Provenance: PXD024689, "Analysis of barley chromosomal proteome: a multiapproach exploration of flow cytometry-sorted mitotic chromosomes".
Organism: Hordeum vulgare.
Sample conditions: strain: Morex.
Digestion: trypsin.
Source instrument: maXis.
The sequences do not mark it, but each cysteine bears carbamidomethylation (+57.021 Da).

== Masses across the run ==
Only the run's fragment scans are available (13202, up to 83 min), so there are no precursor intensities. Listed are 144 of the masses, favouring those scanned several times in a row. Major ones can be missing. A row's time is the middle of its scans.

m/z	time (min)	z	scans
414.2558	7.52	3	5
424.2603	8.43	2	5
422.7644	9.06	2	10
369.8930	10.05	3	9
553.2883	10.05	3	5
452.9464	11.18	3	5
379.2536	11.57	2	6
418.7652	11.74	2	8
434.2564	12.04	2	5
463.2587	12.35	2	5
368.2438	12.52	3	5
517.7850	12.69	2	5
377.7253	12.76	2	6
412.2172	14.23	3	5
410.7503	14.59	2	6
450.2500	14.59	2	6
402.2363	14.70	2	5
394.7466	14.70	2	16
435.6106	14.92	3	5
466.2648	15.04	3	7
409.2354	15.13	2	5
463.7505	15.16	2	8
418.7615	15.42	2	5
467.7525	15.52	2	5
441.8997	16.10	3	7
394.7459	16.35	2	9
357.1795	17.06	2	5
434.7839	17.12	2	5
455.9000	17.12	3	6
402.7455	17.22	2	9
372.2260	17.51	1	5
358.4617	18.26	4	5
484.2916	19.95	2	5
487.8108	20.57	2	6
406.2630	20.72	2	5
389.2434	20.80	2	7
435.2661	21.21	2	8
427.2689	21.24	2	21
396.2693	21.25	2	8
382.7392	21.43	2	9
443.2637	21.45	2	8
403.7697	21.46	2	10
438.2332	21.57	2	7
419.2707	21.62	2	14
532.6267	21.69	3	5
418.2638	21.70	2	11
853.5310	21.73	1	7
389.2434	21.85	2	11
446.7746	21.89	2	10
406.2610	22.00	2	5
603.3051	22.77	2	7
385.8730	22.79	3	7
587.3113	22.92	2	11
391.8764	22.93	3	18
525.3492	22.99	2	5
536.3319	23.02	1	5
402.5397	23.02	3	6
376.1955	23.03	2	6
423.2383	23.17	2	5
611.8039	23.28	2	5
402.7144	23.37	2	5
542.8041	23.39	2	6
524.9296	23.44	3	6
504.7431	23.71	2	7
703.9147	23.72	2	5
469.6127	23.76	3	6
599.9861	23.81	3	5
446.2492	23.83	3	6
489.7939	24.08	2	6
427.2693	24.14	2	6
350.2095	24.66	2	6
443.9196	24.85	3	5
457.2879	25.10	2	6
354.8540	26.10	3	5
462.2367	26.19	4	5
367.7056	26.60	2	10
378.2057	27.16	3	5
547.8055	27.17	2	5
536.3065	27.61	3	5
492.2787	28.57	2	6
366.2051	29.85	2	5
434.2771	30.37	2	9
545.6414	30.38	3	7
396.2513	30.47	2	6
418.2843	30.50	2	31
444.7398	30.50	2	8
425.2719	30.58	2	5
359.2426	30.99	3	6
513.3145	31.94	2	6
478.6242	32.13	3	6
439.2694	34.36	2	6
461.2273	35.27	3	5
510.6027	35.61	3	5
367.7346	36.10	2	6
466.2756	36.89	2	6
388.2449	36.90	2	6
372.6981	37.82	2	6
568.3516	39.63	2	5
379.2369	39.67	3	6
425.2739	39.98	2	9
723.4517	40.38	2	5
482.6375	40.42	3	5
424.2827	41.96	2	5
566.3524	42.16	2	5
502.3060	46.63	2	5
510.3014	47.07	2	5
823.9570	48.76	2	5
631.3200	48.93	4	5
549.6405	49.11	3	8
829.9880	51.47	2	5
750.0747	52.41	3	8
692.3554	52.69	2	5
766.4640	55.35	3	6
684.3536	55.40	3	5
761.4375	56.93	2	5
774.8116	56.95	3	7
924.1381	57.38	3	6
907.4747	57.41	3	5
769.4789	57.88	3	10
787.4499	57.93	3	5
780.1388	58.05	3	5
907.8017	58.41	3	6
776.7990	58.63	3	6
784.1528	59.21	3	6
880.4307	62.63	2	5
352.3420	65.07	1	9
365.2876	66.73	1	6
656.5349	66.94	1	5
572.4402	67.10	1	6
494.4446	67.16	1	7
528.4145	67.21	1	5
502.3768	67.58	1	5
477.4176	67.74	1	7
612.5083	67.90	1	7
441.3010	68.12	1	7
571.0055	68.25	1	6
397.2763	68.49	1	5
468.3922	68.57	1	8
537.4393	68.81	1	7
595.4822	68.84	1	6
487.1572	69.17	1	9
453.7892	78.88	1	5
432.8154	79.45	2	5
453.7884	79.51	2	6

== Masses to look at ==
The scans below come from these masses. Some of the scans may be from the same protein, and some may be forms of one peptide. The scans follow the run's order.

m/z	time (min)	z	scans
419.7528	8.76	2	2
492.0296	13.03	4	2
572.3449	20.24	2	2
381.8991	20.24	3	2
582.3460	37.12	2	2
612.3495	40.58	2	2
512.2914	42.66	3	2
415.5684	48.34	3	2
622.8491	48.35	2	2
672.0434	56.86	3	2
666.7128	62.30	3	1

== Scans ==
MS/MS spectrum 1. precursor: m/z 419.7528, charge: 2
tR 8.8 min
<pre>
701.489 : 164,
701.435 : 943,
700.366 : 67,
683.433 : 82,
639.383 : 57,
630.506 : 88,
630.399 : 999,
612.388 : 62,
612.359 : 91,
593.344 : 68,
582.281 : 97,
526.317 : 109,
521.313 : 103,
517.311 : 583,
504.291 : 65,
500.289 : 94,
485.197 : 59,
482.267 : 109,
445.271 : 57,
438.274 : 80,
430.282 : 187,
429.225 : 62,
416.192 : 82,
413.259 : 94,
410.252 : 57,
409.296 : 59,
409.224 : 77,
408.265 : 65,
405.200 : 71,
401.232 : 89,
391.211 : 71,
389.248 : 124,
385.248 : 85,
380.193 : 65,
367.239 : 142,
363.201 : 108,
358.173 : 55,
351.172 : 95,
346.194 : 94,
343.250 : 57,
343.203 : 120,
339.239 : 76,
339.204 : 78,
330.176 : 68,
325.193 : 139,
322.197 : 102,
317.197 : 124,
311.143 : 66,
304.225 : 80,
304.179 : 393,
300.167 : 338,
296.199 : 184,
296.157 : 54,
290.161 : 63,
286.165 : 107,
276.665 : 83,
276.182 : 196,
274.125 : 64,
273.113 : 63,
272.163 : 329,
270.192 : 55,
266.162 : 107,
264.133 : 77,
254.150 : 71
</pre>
Proposed peptides:
- HALSLAAR (very strong)
Protein: Pentacotripeptide-repeat region of PRORP domain-containing protein (LOC123401299, M0XBU1)
Peak labels: {"317.197": "y3", "430.282": "y4", "517.311": "y5", "630.399": "y6", "701.435": "y7", "322.197": "b3", "409.224": "b4", "593.344": "b6", "300.167": "y3-17", "413.259": "y4-17", "500.289": "y5-17", "612.388": "y6-18", "683.433": "y7-18", "304.179": "b3-18", "391.211": "b4-18", "504.291": "b5-18", "272.163": "int. ALS", "343.203": "int. SLAA", "385.248": "int. ALSL"}

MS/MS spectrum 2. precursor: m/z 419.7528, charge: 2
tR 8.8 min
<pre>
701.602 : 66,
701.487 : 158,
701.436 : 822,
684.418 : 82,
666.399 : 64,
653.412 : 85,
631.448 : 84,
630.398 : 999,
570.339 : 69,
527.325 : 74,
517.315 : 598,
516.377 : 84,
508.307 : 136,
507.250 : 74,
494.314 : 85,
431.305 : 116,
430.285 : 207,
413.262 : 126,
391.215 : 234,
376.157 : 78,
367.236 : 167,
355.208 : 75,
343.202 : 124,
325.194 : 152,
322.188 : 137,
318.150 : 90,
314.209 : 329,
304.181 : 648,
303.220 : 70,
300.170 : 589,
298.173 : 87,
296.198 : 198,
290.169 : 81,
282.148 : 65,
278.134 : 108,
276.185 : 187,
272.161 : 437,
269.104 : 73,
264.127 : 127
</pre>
Same precursor as scan 1 and at about the same time. The peaks in common include that scan's b3, y4, y5, y6 and y7.
Proposed peptides:
- HALSLAAR (strong)
Protein: Pentacotripeptide-repeat region of PRORP domain-containing protein (LOC123401299, M0XBU1)
Peak labels: {"430.285": "y4", "517.315": "y5", "630.398": "y6", "701.436": "y7", "322.188": "b3", "300.170": "y3-17", "684.418": "y7-17", "304.181": "b3-18", "391.215": "b4-18", "272.161": "int. ALS", "296.198": "int. LSL-18", "314.209": "int. LSL", "343.202": "int. SLAA"}

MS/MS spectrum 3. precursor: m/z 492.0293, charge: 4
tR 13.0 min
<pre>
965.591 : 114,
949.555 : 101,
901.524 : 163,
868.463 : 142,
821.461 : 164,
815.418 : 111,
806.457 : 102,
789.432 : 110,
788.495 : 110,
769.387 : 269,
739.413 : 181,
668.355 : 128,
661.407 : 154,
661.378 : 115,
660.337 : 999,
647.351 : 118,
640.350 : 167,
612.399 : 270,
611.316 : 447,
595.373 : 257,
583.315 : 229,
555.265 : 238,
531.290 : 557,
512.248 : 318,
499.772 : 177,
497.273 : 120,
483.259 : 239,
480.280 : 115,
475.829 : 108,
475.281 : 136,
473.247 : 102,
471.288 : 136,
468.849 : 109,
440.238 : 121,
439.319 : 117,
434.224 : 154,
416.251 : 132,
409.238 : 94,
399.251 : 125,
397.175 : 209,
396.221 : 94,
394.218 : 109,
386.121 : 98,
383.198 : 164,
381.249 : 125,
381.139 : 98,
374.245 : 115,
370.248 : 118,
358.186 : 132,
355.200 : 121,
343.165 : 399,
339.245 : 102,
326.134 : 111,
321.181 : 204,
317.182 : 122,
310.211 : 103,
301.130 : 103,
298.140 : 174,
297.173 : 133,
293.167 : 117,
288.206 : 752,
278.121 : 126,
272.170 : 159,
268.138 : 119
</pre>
Proposed peptides:
- VEKPREEVPIKENEIR (strong)
Protein: Predicted protein (F2DP37)
Peak labels: {"288.206": "y2", "531.290": "y4", "660.337": "y5", "901.524": "y7", "739.413": "b6", "868.463": "b7", "297.173": "b5-17^2+", "339.245": "int. PIK", "355.200": "int. EKP"}

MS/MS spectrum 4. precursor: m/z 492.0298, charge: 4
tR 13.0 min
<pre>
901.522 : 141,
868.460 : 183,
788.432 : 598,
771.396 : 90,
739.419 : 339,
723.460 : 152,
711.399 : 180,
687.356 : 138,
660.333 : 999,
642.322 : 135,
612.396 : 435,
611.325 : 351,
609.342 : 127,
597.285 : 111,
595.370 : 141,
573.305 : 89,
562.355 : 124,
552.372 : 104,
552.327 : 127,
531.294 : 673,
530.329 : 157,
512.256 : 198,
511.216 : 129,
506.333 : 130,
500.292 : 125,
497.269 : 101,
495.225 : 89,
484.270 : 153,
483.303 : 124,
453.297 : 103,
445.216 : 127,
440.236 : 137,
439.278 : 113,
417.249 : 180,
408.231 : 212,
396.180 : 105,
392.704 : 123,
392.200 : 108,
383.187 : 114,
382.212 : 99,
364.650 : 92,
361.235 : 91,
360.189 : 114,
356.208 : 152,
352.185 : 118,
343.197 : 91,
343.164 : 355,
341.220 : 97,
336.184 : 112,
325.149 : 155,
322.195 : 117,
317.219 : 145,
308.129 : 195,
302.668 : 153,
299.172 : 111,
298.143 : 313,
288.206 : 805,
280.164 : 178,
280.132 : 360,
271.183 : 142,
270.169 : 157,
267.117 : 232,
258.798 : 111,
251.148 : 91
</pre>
The same precursor as scan 3 and at about the same time. Shared peaks include scan 3's b6, b7, y2, y4, y5 and y7.
Proposed peptides:
- VEKPREEVPIKENEIR (very strong)
Protein: Predicted protein (F2DP37)
Peak labels: {"288.206": "y2", "417.249": "y3", "531.294": "y4", "660.333": "y5", "788.432": "y6", "901.522": "y7", "739.419": "b6", "868.460": "b7", "484.270": "b8^2+", "271.183": "y2-17", "642.322": "y5-18", "771.396": "y6-17"}

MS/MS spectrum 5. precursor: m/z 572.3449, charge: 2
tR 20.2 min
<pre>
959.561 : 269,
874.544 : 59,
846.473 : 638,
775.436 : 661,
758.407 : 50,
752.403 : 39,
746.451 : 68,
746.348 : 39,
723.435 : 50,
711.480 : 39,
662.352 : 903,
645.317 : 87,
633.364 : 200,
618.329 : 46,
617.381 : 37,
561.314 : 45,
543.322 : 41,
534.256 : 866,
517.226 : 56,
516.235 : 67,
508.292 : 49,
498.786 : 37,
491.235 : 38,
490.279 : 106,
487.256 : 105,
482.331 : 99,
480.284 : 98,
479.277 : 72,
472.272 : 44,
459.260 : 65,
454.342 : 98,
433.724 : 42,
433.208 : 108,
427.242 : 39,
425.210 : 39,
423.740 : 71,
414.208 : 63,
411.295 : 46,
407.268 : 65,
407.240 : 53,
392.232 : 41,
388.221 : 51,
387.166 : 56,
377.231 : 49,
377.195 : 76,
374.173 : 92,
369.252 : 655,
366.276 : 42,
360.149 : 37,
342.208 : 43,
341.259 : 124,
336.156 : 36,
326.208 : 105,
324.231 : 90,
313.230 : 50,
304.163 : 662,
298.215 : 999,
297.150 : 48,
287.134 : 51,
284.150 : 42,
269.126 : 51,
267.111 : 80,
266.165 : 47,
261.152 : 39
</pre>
Proposed peptides:
- ALLALKTEER (very strong)
Protein: Hyaluronan/mRNA-binding protein domain-containing protein (LOC123444307, A0A8I6XWQ8)
Peak labels: {"304.163": "y2", "433.208": "y3", "534.256": "y4", "662.352": "y5", "775.436": "y6", "388.221": "y6^2+", "846.473": "y7", "423.740": "y7^2+", "959.561": "y8", "480.284": "y8^2+", "298.215": "b3", "369.252": "b4", "482.331": "b5", "711.480": "b7", "287.134": "y2-17", "517.226": "y4-17", "758.407": "y6-17", "341.259": "a4", "454.342": "a5"}
Likely also present: EHKLPEFIK, charge 2, m/z 570.83; its peaks: b2 267.111, y3 407.268, b4 508.292, y5 633.364, y6 746.451, y7 874.544

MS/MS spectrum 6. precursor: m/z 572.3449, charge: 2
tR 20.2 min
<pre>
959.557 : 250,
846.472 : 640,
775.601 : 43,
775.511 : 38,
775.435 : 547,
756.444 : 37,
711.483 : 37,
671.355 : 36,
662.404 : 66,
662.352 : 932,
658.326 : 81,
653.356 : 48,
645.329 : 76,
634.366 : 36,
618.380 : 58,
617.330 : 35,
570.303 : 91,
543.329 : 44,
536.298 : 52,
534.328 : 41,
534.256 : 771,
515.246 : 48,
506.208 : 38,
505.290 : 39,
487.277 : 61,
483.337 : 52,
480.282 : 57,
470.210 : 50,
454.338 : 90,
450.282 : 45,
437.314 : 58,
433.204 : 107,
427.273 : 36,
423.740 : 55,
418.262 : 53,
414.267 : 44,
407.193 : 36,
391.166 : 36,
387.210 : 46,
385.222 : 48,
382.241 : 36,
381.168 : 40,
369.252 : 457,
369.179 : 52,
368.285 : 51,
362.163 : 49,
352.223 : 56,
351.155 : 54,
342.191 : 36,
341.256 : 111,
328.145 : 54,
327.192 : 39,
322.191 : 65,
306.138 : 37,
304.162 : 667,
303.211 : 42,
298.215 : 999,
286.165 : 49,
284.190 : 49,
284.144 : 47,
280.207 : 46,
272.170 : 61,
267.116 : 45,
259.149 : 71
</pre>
Same precursor as scan 5 and at about the same time. Recurring here: scan 5's y3, y4, y5, y6, y7, y7^2+, y8 and y8^2+.
Proposed peptides:
- ALLALKTEER (very strong)
Protein: Hyaluronan/mRNA-binding protein domain-containing protein (LOC123444307, A0A8I6XWQ8)
Peak labels: {"304.162": "y2", "433.204": "y3", "534.256": "y4", "662.352": "y5", "775.435": "y6", "846.472": "y7", "423.740": "y7^2+", "959.557": "y8", "480.282": "y8^2+", "298.215": "b3", "369.252": "b4", "711.483": "b7", "645.329": "y5-17", "280.207": "b3-18", "341.256": "a4"}

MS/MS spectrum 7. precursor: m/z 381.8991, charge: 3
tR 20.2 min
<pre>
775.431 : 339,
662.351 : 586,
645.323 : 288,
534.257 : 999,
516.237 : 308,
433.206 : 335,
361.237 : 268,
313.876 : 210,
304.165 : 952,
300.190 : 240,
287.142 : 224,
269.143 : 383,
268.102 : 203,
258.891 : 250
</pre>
The same neutral mass as scan 5, at another charge and at about the same time. The peaks in common include scan 5's y2, y3, y4, y5 and y6.
Proposed peptides:
- ALLALKTEER (very strong)
Protein: Hyaluronan/mRNA-binding protein domain-containing protein (LOC123444307, A0A8I6XWQ8)
Peak labels: {"304.165": "y2", "433.206": "y3", "534.257": "y4", "662.351": "y5", "775.431": "y6", "287.142": "y2-17", "516.237": "y4-18", "645.323": "y5-17"}

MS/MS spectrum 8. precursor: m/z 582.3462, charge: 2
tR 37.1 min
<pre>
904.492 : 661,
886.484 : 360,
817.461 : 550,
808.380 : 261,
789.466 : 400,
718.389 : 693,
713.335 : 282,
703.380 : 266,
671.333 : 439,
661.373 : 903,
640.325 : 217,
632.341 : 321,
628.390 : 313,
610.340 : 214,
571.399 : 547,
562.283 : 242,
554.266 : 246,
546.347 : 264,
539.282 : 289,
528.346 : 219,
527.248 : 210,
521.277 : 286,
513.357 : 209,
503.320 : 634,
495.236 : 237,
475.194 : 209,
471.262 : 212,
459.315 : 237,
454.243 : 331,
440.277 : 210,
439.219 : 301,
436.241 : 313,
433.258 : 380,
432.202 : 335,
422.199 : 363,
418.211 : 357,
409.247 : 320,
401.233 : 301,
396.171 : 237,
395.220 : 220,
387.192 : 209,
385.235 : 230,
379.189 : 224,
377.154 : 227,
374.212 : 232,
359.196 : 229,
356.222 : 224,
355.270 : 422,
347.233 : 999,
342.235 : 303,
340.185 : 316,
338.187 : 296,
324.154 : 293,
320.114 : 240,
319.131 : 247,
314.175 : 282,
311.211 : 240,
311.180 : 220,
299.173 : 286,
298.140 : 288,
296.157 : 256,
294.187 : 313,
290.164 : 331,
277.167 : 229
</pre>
Proposed peptides:
- RLYLDGVSLK (very strong)
Protein: Polygalacturonase (LOC123439243, A0A8I6XJD0)
Peak labels: {"347.233": "y3", "503.320": "y5", "433.258": "b3", "546.347": "b4", "661.373": "b5", "718.389": "b6", "817.461": "b7", "904.492": "b8", "886.484": "b8-18", "789.466": "a7"}

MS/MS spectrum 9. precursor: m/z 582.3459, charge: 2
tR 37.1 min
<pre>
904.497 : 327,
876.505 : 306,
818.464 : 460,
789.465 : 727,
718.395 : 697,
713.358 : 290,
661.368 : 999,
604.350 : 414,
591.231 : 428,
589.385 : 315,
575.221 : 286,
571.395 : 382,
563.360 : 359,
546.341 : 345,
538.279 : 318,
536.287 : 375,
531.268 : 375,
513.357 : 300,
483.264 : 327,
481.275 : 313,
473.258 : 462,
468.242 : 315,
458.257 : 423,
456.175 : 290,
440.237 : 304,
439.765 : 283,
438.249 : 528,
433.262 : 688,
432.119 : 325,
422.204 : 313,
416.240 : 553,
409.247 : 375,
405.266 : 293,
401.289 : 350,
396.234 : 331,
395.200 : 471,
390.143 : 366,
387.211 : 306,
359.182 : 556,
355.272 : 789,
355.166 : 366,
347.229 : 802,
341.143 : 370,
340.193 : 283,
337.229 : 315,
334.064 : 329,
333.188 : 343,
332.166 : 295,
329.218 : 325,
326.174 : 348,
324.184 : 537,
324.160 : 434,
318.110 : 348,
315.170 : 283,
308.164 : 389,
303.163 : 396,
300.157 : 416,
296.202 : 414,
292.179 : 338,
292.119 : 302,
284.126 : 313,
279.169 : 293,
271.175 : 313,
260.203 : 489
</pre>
The same precursor as scan 8 and at about the same time. Recurring here: that scan's b3, b4, b5, b6, b8 and y3.
Proposed peptides:
- RLYLDGVSLK (strong)
Protein: Polygalacturonase (LOC123439243, A0A8I6XJD0)
Peak labels: {"260.203": "y2", "347.229": "y3", "433.262": "b3", "546.341": "b4", "661.368": "b5", "718.395": "b6", "904.497": "b8", "329.218": "y3-18", "405.266": "a3"}

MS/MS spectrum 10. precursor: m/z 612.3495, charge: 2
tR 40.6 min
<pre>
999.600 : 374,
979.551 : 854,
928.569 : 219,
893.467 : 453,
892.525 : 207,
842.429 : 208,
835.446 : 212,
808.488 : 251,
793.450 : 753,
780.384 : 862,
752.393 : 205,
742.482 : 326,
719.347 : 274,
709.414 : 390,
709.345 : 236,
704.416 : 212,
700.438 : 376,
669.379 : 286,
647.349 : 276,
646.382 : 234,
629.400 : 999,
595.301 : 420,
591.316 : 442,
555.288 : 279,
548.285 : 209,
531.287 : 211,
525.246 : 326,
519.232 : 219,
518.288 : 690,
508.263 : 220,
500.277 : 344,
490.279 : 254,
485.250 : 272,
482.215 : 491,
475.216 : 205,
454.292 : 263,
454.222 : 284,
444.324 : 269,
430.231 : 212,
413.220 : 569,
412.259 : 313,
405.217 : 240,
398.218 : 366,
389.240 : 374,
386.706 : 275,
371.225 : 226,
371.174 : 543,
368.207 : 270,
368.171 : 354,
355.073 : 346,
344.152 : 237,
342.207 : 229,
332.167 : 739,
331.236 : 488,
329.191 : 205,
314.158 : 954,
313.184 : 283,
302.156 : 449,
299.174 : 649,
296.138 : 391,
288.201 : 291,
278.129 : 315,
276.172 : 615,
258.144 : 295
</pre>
Proposed peptides:
- HSAWLGGAILAK (strong)
Protein: Actin-related protein 7 (LOC123452545, F2E5H7)
Peak labels: {"331.236": "y3", "444.324": "y4", "629.400": "y7", "742.482": "y8", "928.569": "y9", "999.600": "y10", "296.138": "b3", "482.215": "b4", "595.301": "b5", "709.345": "b7", "780.384": "b8", "893.467": "b9", "278.129": "b3-18", "454.222": "a4", "752.393": "a8", "299.174": "int. LGGA"}

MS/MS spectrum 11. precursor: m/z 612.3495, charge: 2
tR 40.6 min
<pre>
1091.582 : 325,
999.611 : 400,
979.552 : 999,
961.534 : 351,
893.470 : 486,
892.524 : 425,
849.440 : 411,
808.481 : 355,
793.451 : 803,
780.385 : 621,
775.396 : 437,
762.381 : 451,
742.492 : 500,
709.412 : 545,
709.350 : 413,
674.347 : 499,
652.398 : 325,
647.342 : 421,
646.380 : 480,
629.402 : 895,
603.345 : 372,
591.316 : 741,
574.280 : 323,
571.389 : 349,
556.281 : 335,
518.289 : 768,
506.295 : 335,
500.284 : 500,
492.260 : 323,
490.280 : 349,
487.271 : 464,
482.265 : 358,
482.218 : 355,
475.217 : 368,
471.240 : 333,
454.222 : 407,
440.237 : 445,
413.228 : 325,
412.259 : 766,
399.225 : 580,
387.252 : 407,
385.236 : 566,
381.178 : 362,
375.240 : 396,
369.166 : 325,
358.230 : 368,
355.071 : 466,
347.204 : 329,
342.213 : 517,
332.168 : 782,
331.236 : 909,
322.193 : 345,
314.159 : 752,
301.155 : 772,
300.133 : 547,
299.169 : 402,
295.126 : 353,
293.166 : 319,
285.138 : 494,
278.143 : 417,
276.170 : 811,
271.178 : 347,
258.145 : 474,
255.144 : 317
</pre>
The same precursor as scan 10 and at about the same time. The peaks in common include that scan's b4, b7, b8, b9, y3, y7, y8 and y10.
Proposed peptides:
- HSAWLGGAILAK (moderate)
- LMSVFKEIEK (very weak)
The evidence is split between these peptides.
Protein: Actin-related protein 7 (LOC123452545, F2E5H7), if the peptide is right
Peak labels, assuming the first: {"331.236": "y3", "629.402": "y7", "742.492": "y8", "999.611": "y10", "482.218": "b4", "709.350": "b7", "780.385": "b8", "893.470": "b9", "762.381": "b8-18", "454.222": "a4", "603.345": "parent-18^2+"}

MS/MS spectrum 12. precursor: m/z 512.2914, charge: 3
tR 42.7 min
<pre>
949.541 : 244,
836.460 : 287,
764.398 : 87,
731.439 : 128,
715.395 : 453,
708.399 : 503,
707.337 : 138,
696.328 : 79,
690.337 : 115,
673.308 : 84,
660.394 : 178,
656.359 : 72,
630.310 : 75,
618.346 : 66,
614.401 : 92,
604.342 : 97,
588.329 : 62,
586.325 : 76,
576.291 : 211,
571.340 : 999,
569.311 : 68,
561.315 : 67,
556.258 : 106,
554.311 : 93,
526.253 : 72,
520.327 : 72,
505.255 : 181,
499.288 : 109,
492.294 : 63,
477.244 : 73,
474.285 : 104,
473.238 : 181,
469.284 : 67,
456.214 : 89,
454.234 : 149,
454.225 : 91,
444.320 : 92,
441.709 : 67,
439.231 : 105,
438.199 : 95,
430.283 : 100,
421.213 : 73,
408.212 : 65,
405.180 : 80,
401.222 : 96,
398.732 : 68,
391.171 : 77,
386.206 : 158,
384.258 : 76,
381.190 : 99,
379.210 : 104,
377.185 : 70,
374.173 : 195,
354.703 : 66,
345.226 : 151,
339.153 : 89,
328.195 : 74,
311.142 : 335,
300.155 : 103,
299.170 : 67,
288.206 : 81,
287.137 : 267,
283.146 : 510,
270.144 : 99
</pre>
Proposed peptides:
- ISSAQVLQHPWLR (very strong)
Protein: non-specific serine/threonine protein kinase (LOC123425902, F2DVM2)
Peak labels: {"288.206": "y2", "474.285": "y3", "571.340": "y4", "708.399": "y5", "354.703": "y5^2+", "836.460": "y6", "949.541": "y7", "586.325": "b6", "554.311": "y4-17", "270.144": "b3-18", "287.137": "int. SAQ", "374.173": "int. SSAQ", "379.210": "int. LQH", "386.206": "int. SAQV", "469.284": "int. QVLQ"}

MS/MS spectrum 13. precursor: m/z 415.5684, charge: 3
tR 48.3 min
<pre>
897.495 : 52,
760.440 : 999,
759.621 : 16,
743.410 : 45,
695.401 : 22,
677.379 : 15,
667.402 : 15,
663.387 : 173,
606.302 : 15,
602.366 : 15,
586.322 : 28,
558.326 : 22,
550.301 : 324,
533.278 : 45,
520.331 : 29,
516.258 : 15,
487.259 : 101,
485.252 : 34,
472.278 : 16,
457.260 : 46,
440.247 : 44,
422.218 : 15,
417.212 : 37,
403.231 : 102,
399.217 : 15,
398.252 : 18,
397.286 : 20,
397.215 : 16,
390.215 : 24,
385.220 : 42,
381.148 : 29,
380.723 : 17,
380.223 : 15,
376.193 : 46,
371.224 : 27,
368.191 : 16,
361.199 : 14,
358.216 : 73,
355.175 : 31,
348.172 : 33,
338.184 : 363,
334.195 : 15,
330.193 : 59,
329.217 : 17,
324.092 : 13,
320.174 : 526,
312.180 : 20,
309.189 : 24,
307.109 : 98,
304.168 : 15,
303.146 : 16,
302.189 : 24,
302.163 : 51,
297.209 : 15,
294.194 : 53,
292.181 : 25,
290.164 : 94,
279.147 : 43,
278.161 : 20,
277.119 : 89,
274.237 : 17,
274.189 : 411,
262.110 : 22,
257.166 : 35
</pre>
Proposed peptides:
- FSIHPIFEVR (very strong)
Protein: Uncharacterized protein (A0A8I6WSK1)
Peak labels: {"274.189": "y2", "403.231": "y3", "550.301": "y4", "663.387": "y5", "760.440": "y6", "380.723": "y6^2+", "897.495": "y7", "485.252": "b4", "257.166": "y2-17", "385.220": "y3-18", "533.278": "y4-17", "743.410": "y6-17", "440.247": "y7-18^2+", "677.379": "b6-18", "457.260": "a4", "277.119": "int. FE", "320.174": "int. SIH-18", "338.184": "int. SIH", "358.216": "int. PIF", "487.259": "int. PIFE"}

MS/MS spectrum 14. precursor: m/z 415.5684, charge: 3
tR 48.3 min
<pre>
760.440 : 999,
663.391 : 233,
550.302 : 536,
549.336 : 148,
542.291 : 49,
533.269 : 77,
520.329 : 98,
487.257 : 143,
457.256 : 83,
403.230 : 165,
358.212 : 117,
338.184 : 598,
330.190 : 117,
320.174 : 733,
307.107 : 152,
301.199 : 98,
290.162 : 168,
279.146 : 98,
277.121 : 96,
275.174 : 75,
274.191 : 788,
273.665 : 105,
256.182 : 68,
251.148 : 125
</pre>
The same precursor as scan 13 and at about the same time. Recurring here: scan 13's y2, y3, y4, y5 and y6.
Proposed peptides:
- FSIHPIFEVR (very strong)
Protein: Uncharacterized protein (A0A8I6WSK1)
Peak labels: {"274.191": "y2", "403.230": "y3", "550.302": "y4", "663.391": "y5", "760.440": "y6", "533.269": "y4-17", "330.190": "b3-18", "277.121": "int. FE", "320.174": "int. SIH-18", "338.184": "int. SIH", "358.212": "int. PIF", "487.257": "int. PIFE"}

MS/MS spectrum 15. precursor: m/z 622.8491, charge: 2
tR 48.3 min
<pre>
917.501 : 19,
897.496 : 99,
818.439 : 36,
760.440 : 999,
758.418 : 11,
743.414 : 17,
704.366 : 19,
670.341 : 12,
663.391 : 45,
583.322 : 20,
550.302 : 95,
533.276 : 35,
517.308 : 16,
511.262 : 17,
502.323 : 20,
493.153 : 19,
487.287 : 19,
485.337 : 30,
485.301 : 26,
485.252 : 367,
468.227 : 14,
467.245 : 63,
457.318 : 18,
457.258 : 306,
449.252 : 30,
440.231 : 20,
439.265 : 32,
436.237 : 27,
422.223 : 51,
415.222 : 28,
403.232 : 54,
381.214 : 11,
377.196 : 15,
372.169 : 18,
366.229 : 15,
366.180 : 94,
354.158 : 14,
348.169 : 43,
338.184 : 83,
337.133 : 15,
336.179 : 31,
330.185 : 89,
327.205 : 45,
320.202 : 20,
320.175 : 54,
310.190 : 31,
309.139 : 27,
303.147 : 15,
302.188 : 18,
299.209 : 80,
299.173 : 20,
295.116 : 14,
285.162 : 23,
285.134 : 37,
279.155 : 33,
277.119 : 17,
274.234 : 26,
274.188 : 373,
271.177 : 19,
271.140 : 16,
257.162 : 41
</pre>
The same neutral mass as scan 13, in a different charge state and at about the same time. The peaks in common include scan 13's b4, y2, y3, y4, y5, y6 and y7.
Proposed peptides:
- FSIHPIFEVR (very strong)
Protein: Uncharacterized protein (A0A8I6WSK1)
Peak labels: {"274.188": "y2", "403.232": "y3", "550.302": "y4", "663.391": "y5", "760.440": "y6", "897.496": "y7", "449.252": "y7^2+", "485.252": "b4", "257.162": "y2-17", "533.276": "y4-17", "743.414": "y6-17", "330.185": "b3-18", "467.245": "b4-18", "320.202": "a3", "457.258": "a4", "277.119": "int. FE", "320.175": "int. SIH-18", "338.184": "int. SIH"}

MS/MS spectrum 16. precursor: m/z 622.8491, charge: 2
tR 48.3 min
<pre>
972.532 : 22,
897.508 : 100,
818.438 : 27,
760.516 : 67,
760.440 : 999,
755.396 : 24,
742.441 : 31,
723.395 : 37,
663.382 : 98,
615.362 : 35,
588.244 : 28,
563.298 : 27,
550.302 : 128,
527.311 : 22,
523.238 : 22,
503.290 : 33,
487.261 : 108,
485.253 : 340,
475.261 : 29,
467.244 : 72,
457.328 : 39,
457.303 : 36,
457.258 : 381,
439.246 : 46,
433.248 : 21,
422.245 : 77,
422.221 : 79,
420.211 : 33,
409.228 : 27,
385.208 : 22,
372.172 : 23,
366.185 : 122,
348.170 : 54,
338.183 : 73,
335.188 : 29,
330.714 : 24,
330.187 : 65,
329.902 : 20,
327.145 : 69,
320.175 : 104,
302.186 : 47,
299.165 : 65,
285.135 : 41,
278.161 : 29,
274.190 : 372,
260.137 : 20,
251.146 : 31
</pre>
The same precursor as scan 15 and at about the same time. Shared peaks include scan 15's b4, y2, y4, y5, y6 and y7.
Proposed peptides:
- FSIHPIFEVR (very strong)
Protein: Uncharacterized protein (A0A8I6WSK1)
Peak labels: {"274.190": "y2", "550.302": "y4", "663.382": "y5", "760.440": "y6", "897.508": "y7", "485.253": "b4", "330.187": "b3-18", "467.244": "b4-18", "457.258": "a4", "320.175": "int. SIH-18", "338.183": "int. SIH", "487.261": "int. PIFE"}

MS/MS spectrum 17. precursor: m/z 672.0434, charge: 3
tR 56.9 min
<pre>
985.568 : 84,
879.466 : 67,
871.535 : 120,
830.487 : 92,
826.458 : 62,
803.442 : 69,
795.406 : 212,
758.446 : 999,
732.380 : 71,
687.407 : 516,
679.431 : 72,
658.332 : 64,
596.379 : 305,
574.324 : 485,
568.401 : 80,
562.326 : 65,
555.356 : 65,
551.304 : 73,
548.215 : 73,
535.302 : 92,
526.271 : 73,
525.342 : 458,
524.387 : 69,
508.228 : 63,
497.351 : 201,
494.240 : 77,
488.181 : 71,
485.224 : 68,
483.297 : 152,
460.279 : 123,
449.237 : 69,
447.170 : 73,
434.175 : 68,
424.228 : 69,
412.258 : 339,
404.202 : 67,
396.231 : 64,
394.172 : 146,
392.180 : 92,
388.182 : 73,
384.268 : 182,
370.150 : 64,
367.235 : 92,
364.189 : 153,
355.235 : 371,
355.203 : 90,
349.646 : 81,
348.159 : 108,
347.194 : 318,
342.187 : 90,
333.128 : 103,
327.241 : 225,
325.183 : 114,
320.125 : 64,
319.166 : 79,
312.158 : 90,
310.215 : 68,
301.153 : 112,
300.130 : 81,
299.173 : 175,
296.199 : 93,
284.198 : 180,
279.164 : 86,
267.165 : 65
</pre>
Proposed peptides:
- IGLAGLATM(+15.99)GQNLALNIAEK (very strong)
Protein: 6-phosphogluconate dehydrogenase, decarboxylating (LOC123448449, A0A8I6WIK7)
Peak labels: {"347.194": "y3", "460.279": "y4", "574.324": "y5", "687.407": "y6", "758.446": "y7", "871.535": "y8", "985.568": "y9", "284.198": "b3", "355.235": "b4", "412.258": "b5", "525.342": "b6", "596.379": "b7", "826.458": "b9-18", "327.241": "a4", "299.173": "int. NLA", "300.130": "int. GQN", "434.175": "int. TM(+15.99)GQ", "447.170": "int. M(+15.99)GQN"}

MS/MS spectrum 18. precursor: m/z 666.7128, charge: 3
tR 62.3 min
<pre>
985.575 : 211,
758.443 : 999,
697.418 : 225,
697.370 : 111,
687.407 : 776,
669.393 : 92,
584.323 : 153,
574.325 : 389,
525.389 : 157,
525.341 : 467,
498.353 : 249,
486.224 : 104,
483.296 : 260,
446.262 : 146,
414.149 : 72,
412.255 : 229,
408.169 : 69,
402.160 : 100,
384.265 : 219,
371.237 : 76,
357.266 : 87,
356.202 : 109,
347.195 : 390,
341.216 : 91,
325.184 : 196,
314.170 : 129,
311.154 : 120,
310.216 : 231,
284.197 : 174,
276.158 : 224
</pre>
Against scan 17, this peptide measures about 15.99 Da lighter. The peaks in common include that scan's b3, b5, b6, y3, y5, y6, y7 and y9.
Proposed peptides:
- IGLAGLATMGQNLALNIAEK (very strong)
Protein: 6-phosphogluconate dehydrogenase, decarboxylating (LOC123448449, A0A8I6WIK7)
Peak labels: {"276.158": "y2", "347.195": "y3", "574.325": "y5", "687.407": "y6", "758.443": "y7", "985.575": "y9", "284.197": "b3", "412.255": "b5", "525.341": "b6", "697.418": "b8", "669.393": "y6-18", "384.265": "a5", "314.170": "int. IAE"}

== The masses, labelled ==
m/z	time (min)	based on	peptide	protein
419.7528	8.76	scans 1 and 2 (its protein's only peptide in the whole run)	HALSLAAR	Pentacotripeptide-repeat region of PRORP domain-containing protein (M0XBU1) (rests on one peptide)
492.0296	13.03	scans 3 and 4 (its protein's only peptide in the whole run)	VEKPREEVPIKENEIR	Predicted protein (F2DP37) (rests on one peptide)
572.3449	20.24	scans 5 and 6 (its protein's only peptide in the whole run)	ALLALKTEER	Hyaluronan/mRNA-binding protein domain-containing protein (A0A8I6XWQ8) (rests on one peptide)
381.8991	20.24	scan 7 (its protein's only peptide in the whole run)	ALLALKTEER	Hyaluronan/mRNA-binding protein domain-containing protein (A0A8I6XWQ8) (rests on one peptide)
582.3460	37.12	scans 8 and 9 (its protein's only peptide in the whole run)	RLYLDGVSLK	Polygalacturonase (A0A8I6XJD0) (rests on one peptide)
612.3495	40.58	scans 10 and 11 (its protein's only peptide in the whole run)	HSAWLGGAILAK	Actin-related protein 7 (F2E5H7) (rests on one peptide)
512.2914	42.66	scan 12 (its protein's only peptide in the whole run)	ISSAQVLQHPWLR	non-specific serine/threonine protein kinase (F2DVM2) (rests on one peptide)
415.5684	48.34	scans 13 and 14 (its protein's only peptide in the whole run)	FSIHPIFEVR	Uncharacterized protein (A0A8I6WSK1) (rests on one peptide)
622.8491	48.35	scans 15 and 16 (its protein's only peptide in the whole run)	FSIHPIFEVR	Uncharacterized protein (A0A8I6WSK1) (rests on one peptide)
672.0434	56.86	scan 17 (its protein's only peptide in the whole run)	IGLAGLATM(+15.99)GQNLALNIAEK	6-phosphogluconate dehydrogenase, decarboxylating (A0A8I6WIK7) (rests on one peptide)
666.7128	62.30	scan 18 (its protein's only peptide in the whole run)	IGLAGLATMGQNLALNIAEK	6-phosphogluconate dehydrogenase, decarboxylating (A0A8I6WIK7) (rests on one peptide)